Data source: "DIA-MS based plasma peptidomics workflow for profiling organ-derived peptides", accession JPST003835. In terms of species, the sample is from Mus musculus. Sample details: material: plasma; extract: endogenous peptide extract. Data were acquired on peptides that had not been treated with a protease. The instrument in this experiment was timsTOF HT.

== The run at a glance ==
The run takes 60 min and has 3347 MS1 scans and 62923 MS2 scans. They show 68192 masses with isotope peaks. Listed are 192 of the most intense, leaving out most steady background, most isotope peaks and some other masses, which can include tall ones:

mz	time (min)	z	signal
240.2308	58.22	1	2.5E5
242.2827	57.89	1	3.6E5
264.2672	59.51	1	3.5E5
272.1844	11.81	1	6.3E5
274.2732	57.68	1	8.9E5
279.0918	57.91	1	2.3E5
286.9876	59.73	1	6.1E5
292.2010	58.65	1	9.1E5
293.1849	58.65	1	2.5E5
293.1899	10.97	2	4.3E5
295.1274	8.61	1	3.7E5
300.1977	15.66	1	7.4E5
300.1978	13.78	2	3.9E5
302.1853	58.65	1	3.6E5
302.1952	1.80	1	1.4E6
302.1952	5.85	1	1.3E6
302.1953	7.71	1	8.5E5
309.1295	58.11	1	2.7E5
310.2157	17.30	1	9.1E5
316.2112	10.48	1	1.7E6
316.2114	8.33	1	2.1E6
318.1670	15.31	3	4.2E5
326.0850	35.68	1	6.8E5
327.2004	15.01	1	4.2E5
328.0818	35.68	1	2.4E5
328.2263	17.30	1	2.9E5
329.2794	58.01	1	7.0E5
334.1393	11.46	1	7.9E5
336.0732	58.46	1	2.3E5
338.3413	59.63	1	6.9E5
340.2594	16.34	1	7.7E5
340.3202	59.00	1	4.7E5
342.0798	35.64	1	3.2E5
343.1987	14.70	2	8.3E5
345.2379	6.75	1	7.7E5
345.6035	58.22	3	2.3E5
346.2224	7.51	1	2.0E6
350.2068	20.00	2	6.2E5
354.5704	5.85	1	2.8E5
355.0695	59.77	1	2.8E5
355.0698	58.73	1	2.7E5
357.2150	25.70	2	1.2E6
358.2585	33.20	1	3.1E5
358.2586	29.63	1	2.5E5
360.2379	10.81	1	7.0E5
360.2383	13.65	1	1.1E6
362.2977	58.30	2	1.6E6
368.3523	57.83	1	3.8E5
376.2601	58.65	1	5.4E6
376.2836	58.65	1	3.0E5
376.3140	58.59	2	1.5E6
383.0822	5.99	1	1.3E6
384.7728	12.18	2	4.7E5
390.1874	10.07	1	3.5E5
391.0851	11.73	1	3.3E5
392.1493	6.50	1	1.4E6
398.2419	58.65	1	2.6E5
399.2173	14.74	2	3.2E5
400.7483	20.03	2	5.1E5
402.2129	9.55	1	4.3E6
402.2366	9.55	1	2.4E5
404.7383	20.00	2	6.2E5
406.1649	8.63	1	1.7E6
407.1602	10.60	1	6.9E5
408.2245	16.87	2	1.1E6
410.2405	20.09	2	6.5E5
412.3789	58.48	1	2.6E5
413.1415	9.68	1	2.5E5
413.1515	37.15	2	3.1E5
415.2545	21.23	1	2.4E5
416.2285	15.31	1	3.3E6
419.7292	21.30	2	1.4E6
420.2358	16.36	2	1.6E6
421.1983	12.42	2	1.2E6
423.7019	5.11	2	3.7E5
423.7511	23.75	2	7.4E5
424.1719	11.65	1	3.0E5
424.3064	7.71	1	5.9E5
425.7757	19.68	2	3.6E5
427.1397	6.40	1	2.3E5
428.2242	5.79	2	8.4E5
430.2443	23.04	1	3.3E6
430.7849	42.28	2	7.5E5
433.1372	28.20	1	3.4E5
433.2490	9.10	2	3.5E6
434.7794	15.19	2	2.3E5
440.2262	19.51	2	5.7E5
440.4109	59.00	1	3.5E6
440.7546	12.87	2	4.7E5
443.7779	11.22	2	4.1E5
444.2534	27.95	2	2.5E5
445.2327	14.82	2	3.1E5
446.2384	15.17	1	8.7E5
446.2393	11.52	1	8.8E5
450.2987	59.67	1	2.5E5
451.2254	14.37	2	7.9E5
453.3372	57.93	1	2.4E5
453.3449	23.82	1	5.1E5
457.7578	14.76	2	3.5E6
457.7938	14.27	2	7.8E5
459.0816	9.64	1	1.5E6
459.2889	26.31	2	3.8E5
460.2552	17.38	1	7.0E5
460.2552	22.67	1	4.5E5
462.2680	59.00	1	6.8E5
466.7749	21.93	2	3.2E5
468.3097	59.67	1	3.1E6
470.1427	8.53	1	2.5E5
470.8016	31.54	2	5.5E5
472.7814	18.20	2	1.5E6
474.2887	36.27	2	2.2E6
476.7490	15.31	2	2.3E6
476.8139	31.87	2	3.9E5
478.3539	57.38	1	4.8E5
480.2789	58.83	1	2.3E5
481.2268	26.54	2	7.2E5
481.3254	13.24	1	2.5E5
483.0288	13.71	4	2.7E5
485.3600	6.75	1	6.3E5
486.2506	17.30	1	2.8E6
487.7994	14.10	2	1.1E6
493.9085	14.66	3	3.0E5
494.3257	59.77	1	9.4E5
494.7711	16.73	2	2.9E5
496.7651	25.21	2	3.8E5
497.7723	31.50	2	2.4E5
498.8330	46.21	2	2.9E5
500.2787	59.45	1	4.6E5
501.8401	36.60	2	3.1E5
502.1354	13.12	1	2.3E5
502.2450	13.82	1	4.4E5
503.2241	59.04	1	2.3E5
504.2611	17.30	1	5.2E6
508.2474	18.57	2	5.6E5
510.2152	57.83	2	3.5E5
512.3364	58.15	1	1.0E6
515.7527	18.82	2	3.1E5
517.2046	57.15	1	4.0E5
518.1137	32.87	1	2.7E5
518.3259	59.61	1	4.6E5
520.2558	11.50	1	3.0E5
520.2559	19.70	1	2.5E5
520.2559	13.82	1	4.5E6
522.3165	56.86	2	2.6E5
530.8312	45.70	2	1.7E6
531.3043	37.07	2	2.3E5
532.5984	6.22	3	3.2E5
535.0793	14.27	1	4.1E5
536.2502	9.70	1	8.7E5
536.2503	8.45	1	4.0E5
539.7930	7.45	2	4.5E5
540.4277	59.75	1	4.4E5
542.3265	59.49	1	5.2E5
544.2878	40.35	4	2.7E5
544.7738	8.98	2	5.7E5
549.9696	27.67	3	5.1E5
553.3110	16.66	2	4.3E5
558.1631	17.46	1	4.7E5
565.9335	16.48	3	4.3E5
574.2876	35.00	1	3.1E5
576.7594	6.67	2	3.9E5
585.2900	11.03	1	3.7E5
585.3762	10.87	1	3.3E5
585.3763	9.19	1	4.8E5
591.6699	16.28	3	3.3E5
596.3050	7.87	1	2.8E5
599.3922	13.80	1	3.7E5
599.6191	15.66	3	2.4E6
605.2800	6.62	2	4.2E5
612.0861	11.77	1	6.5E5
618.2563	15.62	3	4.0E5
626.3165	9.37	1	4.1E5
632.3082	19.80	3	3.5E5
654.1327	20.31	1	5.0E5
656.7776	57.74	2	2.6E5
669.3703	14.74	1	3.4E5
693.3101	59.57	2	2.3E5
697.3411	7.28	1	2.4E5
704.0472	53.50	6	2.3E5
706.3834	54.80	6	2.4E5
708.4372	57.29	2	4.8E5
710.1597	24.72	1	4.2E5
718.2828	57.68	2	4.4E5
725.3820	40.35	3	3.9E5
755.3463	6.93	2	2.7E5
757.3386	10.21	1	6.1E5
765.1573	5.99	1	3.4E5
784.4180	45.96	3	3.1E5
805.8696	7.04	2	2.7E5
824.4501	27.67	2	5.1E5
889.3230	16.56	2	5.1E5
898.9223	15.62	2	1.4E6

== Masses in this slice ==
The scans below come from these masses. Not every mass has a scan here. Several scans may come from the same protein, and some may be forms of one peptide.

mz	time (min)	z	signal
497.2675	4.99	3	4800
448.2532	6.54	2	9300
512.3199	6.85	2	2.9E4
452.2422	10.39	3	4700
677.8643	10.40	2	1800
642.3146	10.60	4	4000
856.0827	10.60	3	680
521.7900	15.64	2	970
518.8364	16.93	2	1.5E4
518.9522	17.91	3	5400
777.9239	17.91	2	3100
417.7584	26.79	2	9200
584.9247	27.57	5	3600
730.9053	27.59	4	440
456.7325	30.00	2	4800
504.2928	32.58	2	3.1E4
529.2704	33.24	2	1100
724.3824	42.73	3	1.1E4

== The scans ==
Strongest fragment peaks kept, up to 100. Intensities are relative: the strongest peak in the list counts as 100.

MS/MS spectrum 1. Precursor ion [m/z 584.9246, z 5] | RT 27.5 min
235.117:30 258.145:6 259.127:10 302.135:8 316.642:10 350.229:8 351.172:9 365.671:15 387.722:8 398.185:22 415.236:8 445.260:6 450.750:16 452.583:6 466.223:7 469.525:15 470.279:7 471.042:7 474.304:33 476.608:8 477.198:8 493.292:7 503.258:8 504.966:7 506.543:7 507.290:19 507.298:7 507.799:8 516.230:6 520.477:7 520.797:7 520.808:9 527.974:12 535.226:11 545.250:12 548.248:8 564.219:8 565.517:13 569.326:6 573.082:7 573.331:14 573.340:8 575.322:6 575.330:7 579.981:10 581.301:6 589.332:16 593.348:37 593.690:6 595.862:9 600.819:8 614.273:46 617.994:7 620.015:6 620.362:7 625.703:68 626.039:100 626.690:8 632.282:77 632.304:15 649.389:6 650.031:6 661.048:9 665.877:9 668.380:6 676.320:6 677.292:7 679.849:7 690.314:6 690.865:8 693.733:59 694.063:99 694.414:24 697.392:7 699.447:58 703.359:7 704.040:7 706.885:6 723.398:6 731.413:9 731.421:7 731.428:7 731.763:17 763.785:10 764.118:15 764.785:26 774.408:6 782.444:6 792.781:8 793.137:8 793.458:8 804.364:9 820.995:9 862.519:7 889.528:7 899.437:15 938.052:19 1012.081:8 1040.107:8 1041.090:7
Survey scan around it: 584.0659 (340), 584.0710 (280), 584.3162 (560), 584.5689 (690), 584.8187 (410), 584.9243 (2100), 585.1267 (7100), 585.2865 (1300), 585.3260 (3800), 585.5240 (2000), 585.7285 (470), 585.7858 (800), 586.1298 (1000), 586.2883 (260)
Ion assignments: 474.304 y_4, 699.447 y_6, 350.229 y_6++, 862.519 y_7, 504.966 y_12+++, 820.995 y_13++, 889.528 y_14++, 593.348 y_14+++, 938.052 y_15++, 625.703 y_15+++, 1040.107 y_17++, 693.733 y_17+++, 731.428 y_18+++, 763.785 y_19+++, 792.781 y_20+++, 565.517 y_23^5, 235.117 b_2, 398.185 b_3, 545.250 b_4, 632.282 b_5, 316.642 b_5++, 899.437 b_8, 614.273 b_5-H2O, 774.408 b_13-NH3++, 415.236 internal PIGF, 626.039 y_15+++ 13C, 694.063 y_17+++ 13C, 731.763 y_18+++ 13C, 764.118 y_19+++ 13C
Peptide call: PHYFSPIGFPHKRPHFLYPKSRLV
How sure: 0.99

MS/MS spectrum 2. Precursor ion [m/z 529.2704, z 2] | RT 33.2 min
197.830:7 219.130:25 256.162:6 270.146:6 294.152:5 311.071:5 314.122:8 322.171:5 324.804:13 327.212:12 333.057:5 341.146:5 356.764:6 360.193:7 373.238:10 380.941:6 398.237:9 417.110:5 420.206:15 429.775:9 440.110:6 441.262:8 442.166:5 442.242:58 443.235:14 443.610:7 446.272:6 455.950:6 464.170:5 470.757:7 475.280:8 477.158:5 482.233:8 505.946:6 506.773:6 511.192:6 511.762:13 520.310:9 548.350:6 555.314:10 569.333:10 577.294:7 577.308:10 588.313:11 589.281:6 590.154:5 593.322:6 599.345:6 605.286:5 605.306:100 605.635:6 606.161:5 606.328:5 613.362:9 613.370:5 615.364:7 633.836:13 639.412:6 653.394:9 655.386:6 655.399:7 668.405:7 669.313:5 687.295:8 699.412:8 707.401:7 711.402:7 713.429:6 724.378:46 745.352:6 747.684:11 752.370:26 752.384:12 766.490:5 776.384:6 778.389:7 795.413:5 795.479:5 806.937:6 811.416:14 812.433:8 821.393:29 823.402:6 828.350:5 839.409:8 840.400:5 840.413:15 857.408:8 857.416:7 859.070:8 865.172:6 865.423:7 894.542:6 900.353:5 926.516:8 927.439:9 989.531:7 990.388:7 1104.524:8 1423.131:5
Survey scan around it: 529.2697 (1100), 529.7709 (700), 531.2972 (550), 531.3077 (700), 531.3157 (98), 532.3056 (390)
Ion assignments: 219.130 y_2, 327.212 b_3, 442.242 b_4, 605.306 b_5, 752.370 b_6, 839.409 b_7, 420.206 b_7++, 294.152 b_5-H2O++, 821.393 b_7-H2O, 577.308 a_5, 724.378 a_6
Peptide call: RGLDYFSSL
How sure: 0.98

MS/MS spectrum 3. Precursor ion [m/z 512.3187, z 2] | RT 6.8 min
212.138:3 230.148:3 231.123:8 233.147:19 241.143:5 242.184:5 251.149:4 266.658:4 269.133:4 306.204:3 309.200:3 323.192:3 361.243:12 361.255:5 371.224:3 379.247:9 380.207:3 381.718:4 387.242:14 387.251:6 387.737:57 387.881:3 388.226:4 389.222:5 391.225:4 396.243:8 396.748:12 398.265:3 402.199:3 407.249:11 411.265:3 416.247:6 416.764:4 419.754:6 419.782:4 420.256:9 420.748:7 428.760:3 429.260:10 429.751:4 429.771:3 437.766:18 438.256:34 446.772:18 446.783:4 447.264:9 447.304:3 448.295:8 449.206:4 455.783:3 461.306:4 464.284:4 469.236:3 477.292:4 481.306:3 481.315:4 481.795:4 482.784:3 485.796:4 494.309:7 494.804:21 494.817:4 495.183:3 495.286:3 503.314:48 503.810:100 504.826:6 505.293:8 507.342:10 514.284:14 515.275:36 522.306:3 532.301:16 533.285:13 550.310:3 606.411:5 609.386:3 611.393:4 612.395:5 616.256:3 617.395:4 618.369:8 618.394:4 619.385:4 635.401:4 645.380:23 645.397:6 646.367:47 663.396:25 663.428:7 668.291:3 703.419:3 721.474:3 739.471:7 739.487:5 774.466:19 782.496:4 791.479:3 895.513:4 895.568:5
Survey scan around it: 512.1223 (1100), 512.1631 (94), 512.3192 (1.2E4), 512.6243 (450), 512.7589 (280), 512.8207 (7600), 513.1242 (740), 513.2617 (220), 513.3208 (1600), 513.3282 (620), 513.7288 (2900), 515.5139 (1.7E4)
Ion assignments: 233.147 y_2, 361.243 y_3, 611.393 y_5, 739.487 y_6, 419.782 y_7++, 895.568 y_8, 448.295 y_8++, 550.310 b_5, 663.396 b_6, 791.479 b_7, 396.243 b_7++, 446.772 b_8++, 721.474 y_6-H2O, 411.265 y_7-NH3++, 532.301 b_5-H2O, 533.285 b_5-NH3, 266.658 b_5-H2O++, 645.380 b_6-H2O, 646.367 b_6-NH3, 323.192 b_6-H2O++, 774.466 b_7-NH3, 387.242 b_7-H2O++, 387.737 b_7-NH3++, 437.766 b_8-H2O++, 438.256 b_8-NH3++, 635.401 a_6, 503.314 parent-H2O++, 503.810 parent-NH3++, 212.138 internal KT-H2O, 230.148 internal KT, 251.149 internal HI, 379.247 internal KHI, 507.342 internal KHIK
Peptide call: QGVKHIKTL
How sure: 0.99

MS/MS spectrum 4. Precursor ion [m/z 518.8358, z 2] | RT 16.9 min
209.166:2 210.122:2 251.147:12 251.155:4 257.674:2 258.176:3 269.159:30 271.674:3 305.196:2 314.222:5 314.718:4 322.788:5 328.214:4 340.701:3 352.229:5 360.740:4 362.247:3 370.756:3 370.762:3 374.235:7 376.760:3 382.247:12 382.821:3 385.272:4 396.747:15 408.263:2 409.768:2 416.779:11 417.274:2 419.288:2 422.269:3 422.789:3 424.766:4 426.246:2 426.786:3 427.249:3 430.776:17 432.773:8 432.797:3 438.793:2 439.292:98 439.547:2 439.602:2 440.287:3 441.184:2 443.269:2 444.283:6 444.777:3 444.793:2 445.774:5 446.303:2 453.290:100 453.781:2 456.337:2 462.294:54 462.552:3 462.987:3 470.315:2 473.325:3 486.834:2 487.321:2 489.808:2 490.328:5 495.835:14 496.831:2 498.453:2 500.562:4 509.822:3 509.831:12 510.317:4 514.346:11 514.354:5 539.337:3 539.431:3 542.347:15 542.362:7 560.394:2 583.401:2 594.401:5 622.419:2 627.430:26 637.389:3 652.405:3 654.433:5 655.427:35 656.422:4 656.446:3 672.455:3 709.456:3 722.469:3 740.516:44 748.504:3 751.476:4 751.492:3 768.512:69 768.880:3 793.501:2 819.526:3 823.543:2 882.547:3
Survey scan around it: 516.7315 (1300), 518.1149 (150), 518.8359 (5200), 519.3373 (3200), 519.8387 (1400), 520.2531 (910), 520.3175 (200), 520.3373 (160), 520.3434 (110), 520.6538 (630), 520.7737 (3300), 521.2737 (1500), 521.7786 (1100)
Ion assignments: 269.159 y_2, 382.247 y_3, 594.401 y_5, 823.543 y_7, 443.269 b_4, 542.347 b_5, 271.674 b_5++, 655.427 b_6, 328.214 b_6++, 768.512 b_7, 453.290 b_8++, 426.246 b_4-NH3, 751.476 b_7-NH3, 444.283 b_8-H2O++, 444.777 b_8-NH3++, 514.346 a_5, 627.430 a_6, 740.516 a_7, 509.831 parent-H2O++, 510.317 parent-NH3++
Peptide call: RGTKVILHL
How sure: 0.99

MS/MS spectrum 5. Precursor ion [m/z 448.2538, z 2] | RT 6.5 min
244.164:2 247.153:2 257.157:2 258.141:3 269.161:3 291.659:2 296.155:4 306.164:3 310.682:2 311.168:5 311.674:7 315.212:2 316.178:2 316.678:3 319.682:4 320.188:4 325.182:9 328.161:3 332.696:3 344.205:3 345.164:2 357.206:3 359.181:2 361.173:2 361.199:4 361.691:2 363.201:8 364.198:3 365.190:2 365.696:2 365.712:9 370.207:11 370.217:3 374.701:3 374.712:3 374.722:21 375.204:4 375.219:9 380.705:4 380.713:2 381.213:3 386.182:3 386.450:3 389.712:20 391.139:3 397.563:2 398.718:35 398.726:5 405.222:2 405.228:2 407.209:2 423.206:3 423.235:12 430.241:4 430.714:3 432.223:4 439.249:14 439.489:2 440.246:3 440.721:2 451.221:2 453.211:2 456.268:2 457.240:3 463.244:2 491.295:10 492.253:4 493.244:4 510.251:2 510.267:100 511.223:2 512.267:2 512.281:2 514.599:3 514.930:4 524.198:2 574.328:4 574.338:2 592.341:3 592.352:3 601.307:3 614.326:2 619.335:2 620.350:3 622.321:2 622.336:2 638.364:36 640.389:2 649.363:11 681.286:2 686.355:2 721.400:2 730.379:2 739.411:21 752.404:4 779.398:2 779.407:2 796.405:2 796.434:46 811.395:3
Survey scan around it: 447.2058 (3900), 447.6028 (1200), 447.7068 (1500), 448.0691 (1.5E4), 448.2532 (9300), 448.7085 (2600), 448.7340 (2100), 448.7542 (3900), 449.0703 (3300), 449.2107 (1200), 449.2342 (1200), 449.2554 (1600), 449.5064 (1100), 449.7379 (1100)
Ion assignments: 423.235 y_3, 510.267 y_4, 638.364 y_5, 319.682 y_5++, 739.411 y_6, 370.207 y_6++, 796.434 y_7, 398.718 y_7++, 258.141 b_3, 574.328 b_6, 365.712 b_7++, 405.222 y_3-H2O, 492.253 y_4-H2O, 493.244 y_4-NH3, 620.350 y_5-H2O, 310.682 y_5-H2O++, 311.168 y_5-NH3++, 721.400 y_6-H2O, 361.199 y_6-H2O++, 361.691 y_6-NH3++, 779.407 y_7-NH3, 389.712 y_7-H2O++, 357.206 b_7-NH3++, 439.249 parent-H2O++
Peptide call: VGTKSTRF
How sure: 0.99

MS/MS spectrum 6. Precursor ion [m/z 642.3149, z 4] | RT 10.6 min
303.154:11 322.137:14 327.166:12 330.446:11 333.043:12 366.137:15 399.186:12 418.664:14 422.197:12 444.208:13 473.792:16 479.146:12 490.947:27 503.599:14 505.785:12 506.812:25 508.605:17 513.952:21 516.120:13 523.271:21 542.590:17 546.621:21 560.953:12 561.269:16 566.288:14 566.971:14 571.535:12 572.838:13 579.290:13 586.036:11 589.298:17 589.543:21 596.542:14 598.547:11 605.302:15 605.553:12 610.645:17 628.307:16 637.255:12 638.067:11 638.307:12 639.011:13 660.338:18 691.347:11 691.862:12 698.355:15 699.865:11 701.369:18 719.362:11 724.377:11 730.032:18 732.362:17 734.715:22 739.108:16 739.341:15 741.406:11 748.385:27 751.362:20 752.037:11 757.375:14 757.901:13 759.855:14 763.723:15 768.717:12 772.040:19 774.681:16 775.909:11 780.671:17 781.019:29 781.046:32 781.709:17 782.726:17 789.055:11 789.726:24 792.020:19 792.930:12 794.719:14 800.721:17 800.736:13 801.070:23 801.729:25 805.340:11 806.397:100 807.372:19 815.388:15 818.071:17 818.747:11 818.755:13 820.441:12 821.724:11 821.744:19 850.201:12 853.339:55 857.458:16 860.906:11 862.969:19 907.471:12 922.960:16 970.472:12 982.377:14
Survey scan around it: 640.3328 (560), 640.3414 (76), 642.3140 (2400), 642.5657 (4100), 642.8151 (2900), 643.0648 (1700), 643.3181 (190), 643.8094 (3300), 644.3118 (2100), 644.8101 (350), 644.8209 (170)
Ion assignments: 366.137 y_3, 637.255 y_5, 853.339 y_7, 982.377 y_8, 751.362 y_19+++, 789.055 y_20+++, 818.071 y_21+++, 444.208 b_4, 792.930 b_14++, 857.458 b_15++, 806.397 b_21+++, 418.664 y_7-NH3++, 505.785 b_9-H2O++, 691.862 b_12-H2O++, 638.067 parent-NH3++++
Peptide call: NSLEEAKKKKEDALEDTRDSEM
How sure: 0.90

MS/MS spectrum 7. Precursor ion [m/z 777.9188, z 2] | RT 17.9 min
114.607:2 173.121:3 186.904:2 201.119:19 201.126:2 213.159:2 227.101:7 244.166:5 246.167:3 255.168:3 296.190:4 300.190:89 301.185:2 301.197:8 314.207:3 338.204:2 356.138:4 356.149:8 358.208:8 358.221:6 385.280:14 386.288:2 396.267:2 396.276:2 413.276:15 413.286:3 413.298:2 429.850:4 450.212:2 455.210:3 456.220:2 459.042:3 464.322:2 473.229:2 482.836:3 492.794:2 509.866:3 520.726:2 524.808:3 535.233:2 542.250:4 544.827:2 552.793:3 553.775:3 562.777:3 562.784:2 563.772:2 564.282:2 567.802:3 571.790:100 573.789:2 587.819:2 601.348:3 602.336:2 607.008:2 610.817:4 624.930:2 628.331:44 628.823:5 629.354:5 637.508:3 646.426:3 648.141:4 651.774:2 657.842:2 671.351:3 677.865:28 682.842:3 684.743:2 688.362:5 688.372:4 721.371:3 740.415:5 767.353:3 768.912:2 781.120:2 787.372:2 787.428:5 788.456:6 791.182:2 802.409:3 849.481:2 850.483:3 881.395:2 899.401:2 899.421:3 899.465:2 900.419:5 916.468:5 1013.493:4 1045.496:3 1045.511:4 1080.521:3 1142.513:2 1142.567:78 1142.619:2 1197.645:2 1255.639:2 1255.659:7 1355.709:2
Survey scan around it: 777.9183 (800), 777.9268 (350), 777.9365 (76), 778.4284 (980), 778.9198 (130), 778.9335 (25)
Ion assignments: 244.166 y_2, 358.208 y_3, 473.229 y_4, 688.362 y_6, 787.428 y_7, 916.468 y_8, 1045.511 y_9, 1142.567 y_10, 571.790 y_10++, 1255.659 y_11, 628.331 y_11++, 677.865 y_12++, 201.126 b_2, 300.190 b_3, 413.276 b_4, 1197.645 b_11, 562.784 y_10-H2O++, 849.481 b_8-H2O, 385.280 a_4, 768.912 parent-H2O++, 213.159 internal VL, 227.101 internal PE
Peptide call: TVVLPEEVSKDNPK
How sure: 0.99

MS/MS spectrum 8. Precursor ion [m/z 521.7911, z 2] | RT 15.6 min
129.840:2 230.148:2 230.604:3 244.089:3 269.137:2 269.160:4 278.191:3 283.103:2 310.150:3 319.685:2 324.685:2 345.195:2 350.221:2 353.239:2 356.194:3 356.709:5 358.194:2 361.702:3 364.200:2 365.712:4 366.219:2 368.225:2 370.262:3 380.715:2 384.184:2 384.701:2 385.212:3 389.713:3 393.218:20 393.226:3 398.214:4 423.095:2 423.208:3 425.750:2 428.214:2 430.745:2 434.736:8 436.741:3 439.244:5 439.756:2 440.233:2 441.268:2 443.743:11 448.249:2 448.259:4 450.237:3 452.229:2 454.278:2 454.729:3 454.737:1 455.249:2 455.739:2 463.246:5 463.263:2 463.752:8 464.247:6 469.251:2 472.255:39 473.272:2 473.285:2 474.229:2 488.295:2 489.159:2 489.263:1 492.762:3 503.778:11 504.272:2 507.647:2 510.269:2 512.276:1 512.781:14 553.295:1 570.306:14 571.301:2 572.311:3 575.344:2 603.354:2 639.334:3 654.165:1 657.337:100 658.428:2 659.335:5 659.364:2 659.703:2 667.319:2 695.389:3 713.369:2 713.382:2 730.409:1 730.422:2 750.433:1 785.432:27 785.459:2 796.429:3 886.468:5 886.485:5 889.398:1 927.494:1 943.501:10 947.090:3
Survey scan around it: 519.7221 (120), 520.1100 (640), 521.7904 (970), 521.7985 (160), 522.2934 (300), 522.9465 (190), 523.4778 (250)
Compared with scan 5, the neutral mass is about 147.07 Da heavier. Recurring here: scan 5's b_7++. Moved by the same mass, divided by the ion's charge: scan 5's y_3 to 570.306 (y_4 here), y_4 to 657.337 (y_5 here), y_5 to 785.432 (y_6 here), y_5++ to 393.218 (y_6++ here), y_6 to 886.485 (y_7 here).
Ion assignments: 469.251 y_3, 570.306 y_4, 657.337 y_5, 785.432 y_6, 393.218 y_6++, 886.485 y_7, 443.743 y_7++, 943.501 y_8, 472.255 y_8++, 473.272 b_5, 730.422 b_7, 365.712 b_7++, 439.244 b_8++, 452.229 y_3-NH3, 639.334 y_5-H2O, 384.701 y_6-NH3++, 434.736 y_7-H2O++, 463.246 y_8-H2O++, 368.225 b_4-H2O, 356.709 b_7-H2O++, 230.148 a_3, 512.781 parent-H2O++, 473.285 internal KSTR
Peptide call: VGTKSTRFF
How sure: 0.99

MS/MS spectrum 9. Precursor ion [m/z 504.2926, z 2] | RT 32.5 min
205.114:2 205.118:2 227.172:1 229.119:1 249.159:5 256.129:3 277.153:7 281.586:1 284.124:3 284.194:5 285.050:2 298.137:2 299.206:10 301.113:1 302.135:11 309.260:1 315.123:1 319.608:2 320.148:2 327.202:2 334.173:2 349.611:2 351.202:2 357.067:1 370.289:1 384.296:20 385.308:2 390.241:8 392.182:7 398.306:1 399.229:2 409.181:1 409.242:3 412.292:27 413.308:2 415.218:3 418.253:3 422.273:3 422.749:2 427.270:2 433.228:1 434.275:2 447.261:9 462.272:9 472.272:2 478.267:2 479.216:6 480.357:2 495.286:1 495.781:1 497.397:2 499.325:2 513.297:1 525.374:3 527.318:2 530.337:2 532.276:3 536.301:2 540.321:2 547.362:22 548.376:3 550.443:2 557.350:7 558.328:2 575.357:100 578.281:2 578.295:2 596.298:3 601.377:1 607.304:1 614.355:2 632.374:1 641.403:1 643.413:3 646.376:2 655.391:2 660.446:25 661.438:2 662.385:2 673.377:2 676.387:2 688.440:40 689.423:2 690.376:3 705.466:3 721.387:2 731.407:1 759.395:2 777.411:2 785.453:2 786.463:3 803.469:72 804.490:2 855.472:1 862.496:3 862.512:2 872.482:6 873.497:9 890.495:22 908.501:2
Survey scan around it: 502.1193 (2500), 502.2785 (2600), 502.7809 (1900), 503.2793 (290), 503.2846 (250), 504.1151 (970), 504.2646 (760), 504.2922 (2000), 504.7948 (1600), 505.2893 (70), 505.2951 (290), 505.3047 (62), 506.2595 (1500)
Ion assignments: 205.118 y_2, 320.148 y_3, 433.228 y_4, 596.298 y_5, 299.206 b_3, 412.292 b_4, 575.357 b_5, 688.440 b_6, 803.469 b_7, 890.495 b_8, 302.135 y_3-H2O, 415.218 y_4-H2O, 578.281 y_5-H2O, 557.350 b_5-H2O, 558.328 b_5-NH3, 785.453 b_7-H2O, 872.482 b_8-H2O, 384.296 a_4, 547.362 a_5, 660.446 a_6, 495.286 parent-H2O++, 495.781 parent-NH3++, 229.119 internal ID, 249.159 internal LY-CO, 277.153 internal LY, 390.241 internal ILY, 392.182 internal YID, 447.261 internal GILY, 479.216 internal YIDS
Peptide call: KGILYIDSV
How sure: 0.50
Not ruled out: KGLLYIDSV (prob. 0.50)

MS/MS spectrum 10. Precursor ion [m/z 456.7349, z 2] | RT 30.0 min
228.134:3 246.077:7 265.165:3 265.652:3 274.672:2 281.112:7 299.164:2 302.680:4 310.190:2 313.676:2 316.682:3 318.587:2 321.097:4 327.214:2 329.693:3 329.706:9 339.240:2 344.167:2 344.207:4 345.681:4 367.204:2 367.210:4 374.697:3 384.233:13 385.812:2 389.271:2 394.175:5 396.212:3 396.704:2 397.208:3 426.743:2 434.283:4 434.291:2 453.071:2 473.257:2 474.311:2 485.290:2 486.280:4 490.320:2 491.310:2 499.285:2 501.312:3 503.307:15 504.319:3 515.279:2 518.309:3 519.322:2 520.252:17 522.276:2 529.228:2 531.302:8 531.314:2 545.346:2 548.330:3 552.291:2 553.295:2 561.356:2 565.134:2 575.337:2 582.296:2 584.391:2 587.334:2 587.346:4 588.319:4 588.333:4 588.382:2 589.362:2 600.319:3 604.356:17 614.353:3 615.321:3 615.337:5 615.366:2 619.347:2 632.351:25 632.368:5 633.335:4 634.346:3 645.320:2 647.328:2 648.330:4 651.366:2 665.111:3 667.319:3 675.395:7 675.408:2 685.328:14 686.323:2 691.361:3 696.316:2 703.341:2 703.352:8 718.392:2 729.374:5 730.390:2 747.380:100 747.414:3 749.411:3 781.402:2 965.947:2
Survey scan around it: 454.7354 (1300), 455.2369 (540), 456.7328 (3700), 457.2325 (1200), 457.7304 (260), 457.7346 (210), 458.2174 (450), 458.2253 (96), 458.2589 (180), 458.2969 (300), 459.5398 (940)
Ion assignments: 281.112 y_2, 529.228 y_4, 685.328 y_5, 228.134 b_3, 384.233 b_4, 531.302 b_5, 632.351 b_6, 316.682 b_6++, 747.380 b_7, 667.319 y_5-H2O, 367.210 b_4-NH3, 615.321 b_6-NH3, 729.374 b_7-H2O, 503.307 a_5, 604.356 a_6, 327.214 internal GLR, 518.309 internal LRFT, 520.252 internal RFTD
Peptide call: GGLRFTDF
How sure: 0.99

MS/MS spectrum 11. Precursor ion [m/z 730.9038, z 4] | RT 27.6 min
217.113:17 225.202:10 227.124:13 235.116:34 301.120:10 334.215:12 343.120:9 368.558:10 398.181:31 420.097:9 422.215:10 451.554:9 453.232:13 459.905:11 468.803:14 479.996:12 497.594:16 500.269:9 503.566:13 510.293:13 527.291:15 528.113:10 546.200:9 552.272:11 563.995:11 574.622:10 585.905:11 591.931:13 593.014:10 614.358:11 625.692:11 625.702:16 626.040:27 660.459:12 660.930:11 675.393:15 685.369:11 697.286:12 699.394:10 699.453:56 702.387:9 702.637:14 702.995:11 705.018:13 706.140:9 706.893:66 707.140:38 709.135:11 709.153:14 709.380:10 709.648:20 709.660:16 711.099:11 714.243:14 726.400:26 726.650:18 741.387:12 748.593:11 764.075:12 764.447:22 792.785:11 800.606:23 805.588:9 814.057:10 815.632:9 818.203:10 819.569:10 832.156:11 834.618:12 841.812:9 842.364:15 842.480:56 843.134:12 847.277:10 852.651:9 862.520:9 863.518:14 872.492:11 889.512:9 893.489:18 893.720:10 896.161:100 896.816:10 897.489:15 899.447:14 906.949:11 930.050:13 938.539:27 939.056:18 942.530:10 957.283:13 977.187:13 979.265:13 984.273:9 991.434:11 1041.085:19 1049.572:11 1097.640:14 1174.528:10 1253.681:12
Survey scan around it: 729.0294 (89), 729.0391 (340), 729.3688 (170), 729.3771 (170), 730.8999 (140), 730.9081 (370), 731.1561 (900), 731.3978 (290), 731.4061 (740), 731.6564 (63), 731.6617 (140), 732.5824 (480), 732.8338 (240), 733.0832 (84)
The same neutral mass as scan 1, in a different charge state and at about the same time. The peaks in common include scan 1's b_2, b_3, b_8, y_6, y_7, y_14++, y_15+++ and y_20+++.
Ion assignments: 699.453 y_6, 862.520 y_7, 889.512 y_14++, 625.702 y_15+++, 792.785 y_20+++, 841.812 y_21+++, 896.161 y_22+++, 235.116 b_2, 398.181 b_3, 899.447 b_8, 741.387 b_18+++, 897.489 b_22+++, 1253.681 y_21-NH3++, 217.113 b_2-H2O, 726.400 parent-H2O++++, 726.650 parent-NH3++++, 626.040 y_15+++ 13C
Peptide call: PHYFSPIGFPHKRPHFLYPKSRLV
How sure: 0.90

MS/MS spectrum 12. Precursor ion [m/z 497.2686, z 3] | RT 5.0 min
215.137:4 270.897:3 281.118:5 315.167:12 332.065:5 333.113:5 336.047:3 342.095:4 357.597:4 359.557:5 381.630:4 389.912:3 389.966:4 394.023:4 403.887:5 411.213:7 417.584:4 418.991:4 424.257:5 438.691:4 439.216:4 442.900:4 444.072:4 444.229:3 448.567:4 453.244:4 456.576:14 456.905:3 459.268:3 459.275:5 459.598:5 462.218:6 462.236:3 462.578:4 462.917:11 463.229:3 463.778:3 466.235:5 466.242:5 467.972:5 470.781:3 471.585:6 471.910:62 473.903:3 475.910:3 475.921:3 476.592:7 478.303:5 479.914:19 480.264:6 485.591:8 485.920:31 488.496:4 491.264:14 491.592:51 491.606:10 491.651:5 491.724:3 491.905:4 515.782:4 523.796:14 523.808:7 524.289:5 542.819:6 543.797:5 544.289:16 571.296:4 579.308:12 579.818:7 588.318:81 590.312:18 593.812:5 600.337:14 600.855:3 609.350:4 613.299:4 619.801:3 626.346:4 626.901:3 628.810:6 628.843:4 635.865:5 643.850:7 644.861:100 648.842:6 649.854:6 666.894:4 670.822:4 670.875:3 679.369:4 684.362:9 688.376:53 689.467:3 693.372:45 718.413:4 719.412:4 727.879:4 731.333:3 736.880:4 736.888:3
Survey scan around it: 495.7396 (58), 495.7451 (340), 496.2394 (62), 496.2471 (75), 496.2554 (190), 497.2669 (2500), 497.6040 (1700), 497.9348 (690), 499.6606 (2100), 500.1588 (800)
Ion assignments: 462.218 y_4, 590.312 y_5, 718.413 y_6, 459.275 y_8++, 523.796 y_9++, 588.318 y_10++, 644.861 y_11++, 688.376 y_12++, 315.167 b_3, 579.308 y_10-H2O++, 679.369 y_12-H2O++, 491.264 parent-H2O+++, 491.592 parent-NH3+++
Peptide call: NSLEEAKKKKEDA
How sure: 0.99

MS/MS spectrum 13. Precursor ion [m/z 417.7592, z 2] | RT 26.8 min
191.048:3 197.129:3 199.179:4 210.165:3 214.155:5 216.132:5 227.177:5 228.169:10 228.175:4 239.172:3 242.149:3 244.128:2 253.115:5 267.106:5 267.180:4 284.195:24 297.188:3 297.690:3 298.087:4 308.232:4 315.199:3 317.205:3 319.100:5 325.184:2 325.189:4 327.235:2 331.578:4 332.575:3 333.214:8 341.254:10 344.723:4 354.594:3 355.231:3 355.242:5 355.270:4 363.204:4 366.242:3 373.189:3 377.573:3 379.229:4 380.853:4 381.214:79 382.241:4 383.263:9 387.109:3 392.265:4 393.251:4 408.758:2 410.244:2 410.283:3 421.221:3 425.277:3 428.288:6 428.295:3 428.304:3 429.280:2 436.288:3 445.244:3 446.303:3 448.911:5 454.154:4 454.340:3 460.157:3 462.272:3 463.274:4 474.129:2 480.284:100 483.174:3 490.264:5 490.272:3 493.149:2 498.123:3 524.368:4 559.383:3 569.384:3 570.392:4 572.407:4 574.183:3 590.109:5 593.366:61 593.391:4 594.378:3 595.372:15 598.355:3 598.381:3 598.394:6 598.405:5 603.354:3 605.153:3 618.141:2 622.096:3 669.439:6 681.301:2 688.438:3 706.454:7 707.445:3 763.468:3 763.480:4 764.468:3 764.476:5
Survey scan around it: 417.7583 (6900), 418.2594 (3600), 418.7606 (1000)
Ion assignments: 253.115 y_2, 381.214 y_3, 480.284 y_4, 593.366 y_5, 297.188 y_5++, 706.454 y_6, 763.468 y_7, 382.241 y_7++, 242.149 b_3, 355.231 b_4, 669.439 b_7, 363.204 y_3-H2O, 462.272 y_4-H2O, 688.438 y_6-H2O, 344.723 y_6-H2O++, 436.288 b_5-H2O, 214.155 a_3, 408.758 parent-H2O++, 227.177 internal LI, 228.169 internal VK, 284.195 internal GLI, 341.254 internal IVK, 383.263 internal GLIV, 428.288 internal IVKS, 454.340 internal LIVK
Peptide call: AGLIVKSF
How sure: 0.98

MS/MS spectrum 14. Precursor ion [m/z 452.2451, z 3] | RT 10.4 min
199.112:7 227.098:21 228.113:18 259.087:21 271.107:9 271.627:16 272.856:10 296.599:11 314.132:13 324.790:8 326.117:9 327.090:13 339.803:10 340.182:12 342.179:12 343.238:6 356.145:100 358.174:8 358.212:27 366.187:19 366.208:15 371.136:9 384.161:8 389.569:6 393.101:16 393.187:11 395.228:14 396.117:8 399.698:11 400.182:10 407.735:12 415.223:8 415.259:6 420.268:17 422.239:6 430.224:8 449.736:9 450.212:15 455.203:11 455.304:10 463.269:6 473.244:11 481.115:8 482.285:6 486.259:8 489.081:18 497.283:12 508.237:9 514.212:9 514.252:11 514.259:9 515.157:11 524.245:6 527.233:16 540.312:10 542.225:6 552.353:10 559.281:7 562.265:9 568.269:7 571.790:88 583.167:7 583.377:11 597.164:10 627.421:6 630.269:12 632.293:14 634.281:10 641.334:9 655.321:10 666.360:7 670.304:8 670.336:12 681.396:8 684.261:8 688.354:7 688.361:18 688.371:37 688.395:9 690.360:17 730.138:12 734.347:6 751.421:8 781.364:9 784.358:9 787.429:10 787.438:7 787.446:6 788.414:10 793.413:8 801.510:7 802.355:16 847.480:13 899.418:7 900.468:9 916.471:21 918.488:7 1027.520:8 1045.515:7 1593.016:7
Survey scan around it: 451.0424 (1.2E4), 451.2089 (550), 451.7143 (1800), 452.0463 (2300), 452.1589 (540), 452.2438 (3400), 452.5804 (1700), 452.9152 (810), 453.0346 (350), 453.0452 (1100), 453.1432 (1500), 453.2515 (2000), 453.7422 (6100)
Against scan 7, this peptide measures about 200.11 Da lighter. Shared peaks include that scan's y_3, y_6, y_7, y_8, y_9 and y_10++.
Ion assignments: 358.212 y_3, 688.361 y_6, 787.429 y_7, 916.471 y_8, 1045.515 y_9, 571.790 y_10++, 228.113 y_4-H2O++, 449.736 y_8-H2O++, 1027.520 y_9-H2O, 514.259 y_9-H2O++
Peptide call: VLPEEVSKDNPK
How sure: 0.99

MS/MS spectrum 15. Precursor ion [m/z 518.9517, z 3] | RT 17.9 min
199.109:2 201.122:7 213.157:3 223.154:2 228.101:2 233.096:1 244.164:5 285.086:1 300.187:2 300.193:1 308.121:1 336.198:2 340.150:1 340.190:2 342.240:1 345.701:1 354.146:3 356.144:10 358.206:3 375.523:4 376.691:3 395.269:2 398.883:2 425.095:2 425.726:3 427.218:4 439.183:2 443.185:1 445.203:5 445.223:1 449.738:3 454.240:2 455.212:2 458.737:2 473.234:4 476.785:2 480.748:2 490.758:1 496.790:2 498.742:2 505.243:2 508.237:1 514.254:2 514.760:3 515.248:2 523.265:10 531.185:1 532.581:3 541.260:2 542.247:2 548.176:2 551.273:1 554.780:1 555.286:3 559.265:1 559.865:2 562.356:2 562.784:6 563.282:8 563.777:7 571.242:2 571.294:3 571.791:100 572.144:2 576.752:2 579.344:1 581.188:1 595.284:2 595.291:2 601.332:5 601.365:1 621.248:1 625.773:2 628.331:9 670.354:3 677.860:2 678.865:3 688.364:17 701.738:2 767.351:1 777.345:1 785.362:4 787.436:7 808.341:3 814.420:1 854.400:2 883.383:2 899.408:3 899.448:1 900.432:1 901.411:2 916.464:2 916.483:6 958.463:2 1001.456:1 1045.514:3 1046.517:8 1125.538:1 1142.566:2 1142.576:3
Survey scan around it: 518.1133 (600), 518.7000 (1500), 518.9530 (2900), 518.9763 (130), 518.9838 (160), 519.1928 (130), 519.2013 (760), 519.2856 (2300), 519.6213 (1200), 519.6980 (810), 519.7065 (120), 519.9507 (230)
Same neutral mass as scan 7, in a different charge state and at about the same time. Shared peaks include that scan's y_6, y_7, y_8, y_9, y_10, y_10++, y_11++ and y_12++.
Ion assignments: 244.164 y_2, 358.206 y_3, 473.234 y_4, 601.332 y_5, 688.364 y_6, 787.436 y_7, 916.464 y_8, 458.737 y_8++, 1045.514 y_9, 523.265 y_9++, 1142.566 y_10, 571.791 y_10++, 628.331 y_11++, 677.860 y_12++, 201.122 b_2, 300.193 b_3, 670.354 y_6-H2O, 899.448 y_8-NH3, 449.738 y_8-H2O++, 514.254 y_9-H2O++, 1125.538 y_10-NH3, 562.784 y_10-H2O++, 563.282 y_10-NH3++, 395.269 b_4-H2O, 213.157 internal VL, 356.144 internal PEE, 445.203 internal SKDN, 455.212 internal PEEV, 542.247 internal PEEVS
Peptide call: TVVLPEEVSKDNPK
How sure: 0.99

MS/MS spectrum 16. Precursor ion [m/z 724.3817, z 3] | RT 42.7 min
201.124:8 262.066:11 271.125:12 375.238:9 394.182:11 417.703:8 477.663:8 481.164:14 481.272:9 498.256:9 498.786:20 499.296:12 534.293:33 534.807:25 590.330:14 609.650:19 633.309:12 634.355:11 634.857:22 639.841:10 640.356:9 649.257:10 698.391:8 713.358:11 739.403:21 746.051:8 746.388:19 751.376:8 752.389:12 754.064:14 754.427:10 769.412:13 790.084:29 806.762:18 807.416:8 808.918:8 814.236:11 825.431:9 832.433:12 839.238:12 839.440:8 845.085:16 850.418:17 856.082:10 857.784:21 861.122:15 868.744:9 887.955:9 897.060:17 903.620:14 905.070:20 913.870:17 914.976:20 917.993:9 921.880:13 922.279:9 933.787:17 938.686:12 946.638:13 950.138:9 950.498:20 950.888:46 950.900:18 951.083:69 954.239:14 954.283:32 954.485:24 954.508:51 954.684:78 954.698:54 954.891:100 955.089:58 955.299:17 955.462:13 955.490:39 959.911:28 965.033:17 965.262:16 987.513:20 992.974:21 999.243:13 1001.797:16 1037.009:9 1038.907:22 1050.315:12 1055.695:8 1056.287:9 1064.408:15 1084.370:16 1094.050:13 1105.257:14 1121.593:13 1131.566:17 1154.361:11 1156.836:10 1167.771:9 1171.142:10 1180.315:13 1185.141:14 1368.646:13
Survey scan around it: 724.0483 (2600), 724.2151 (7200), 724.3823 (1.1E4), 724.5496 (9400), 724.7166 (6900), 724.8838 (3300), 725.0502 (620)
Ion assignments: none
Peptide call: no reliable match

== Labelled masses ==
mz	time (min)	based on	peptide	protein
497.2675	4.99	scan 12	NSLEEAKKKKEDA	Clu
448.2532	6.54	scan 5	VGTKSTRF	Hipk3
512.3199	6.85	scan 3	QGVKHIKTL	Clu
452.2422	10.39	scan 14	VLPEEVSKDNPK	Clu
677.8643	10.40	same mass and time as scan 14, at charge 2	VLPEEVSKDNPK	Clu
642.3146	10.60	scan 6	NSLEEAKKKKEDALEDTRDSEM	Clu
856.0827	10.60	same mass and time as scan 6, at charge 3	NSLEEAKKKKEDALEDTRDSEM	Clu
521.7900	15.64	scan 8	VGTKSTRFF	Hipk3
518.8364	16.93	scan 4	RGTKVILHL	Hsp90aa1 (or a close relative)
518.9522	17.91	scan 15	TVVLPEEVSKDNPK	Clu
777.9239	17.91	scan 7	TVVLPEEVSKDNPK	Clu
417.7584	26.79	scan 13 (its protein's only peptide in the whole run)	AGLIVKSF	Rptor (rests on one peptide)
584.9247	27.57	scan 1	PHYFSPIGFPHKRPHFLYPKSRLV	Clu
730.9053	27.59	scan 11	PHYFSPIGFPHKRPHFLYPKSRLV	Clu
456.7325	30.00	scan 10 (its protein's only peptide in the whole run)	GGLRFTDF	Arsa (rests on one peptide)
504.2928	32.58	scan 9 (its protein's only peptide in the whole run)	KGILYIDSV (I or L uncertain)	Pank2 (or a close relative) (rests on one peptide)
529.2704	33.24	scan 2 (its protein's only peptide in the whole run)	RGLDYFSSL	Tmem245 (rests on one peptide)
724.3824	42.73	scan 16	unknown	-

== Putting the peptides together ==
- Scans 1, 3, 6, 7, 11, 12, 14 and 15: 6 peptides of Clusterin (Clu, Q06890). These scans cover residues 50-58, 71-92, 202-225 and 415-428 of its 448 residues.
- Scans 5 and 8: 2 peptides of Homeodomain-interacting protein kinase 3 (Hipk3, Q9ERH7). These scans cover residues 425-433 of its 1192 residues.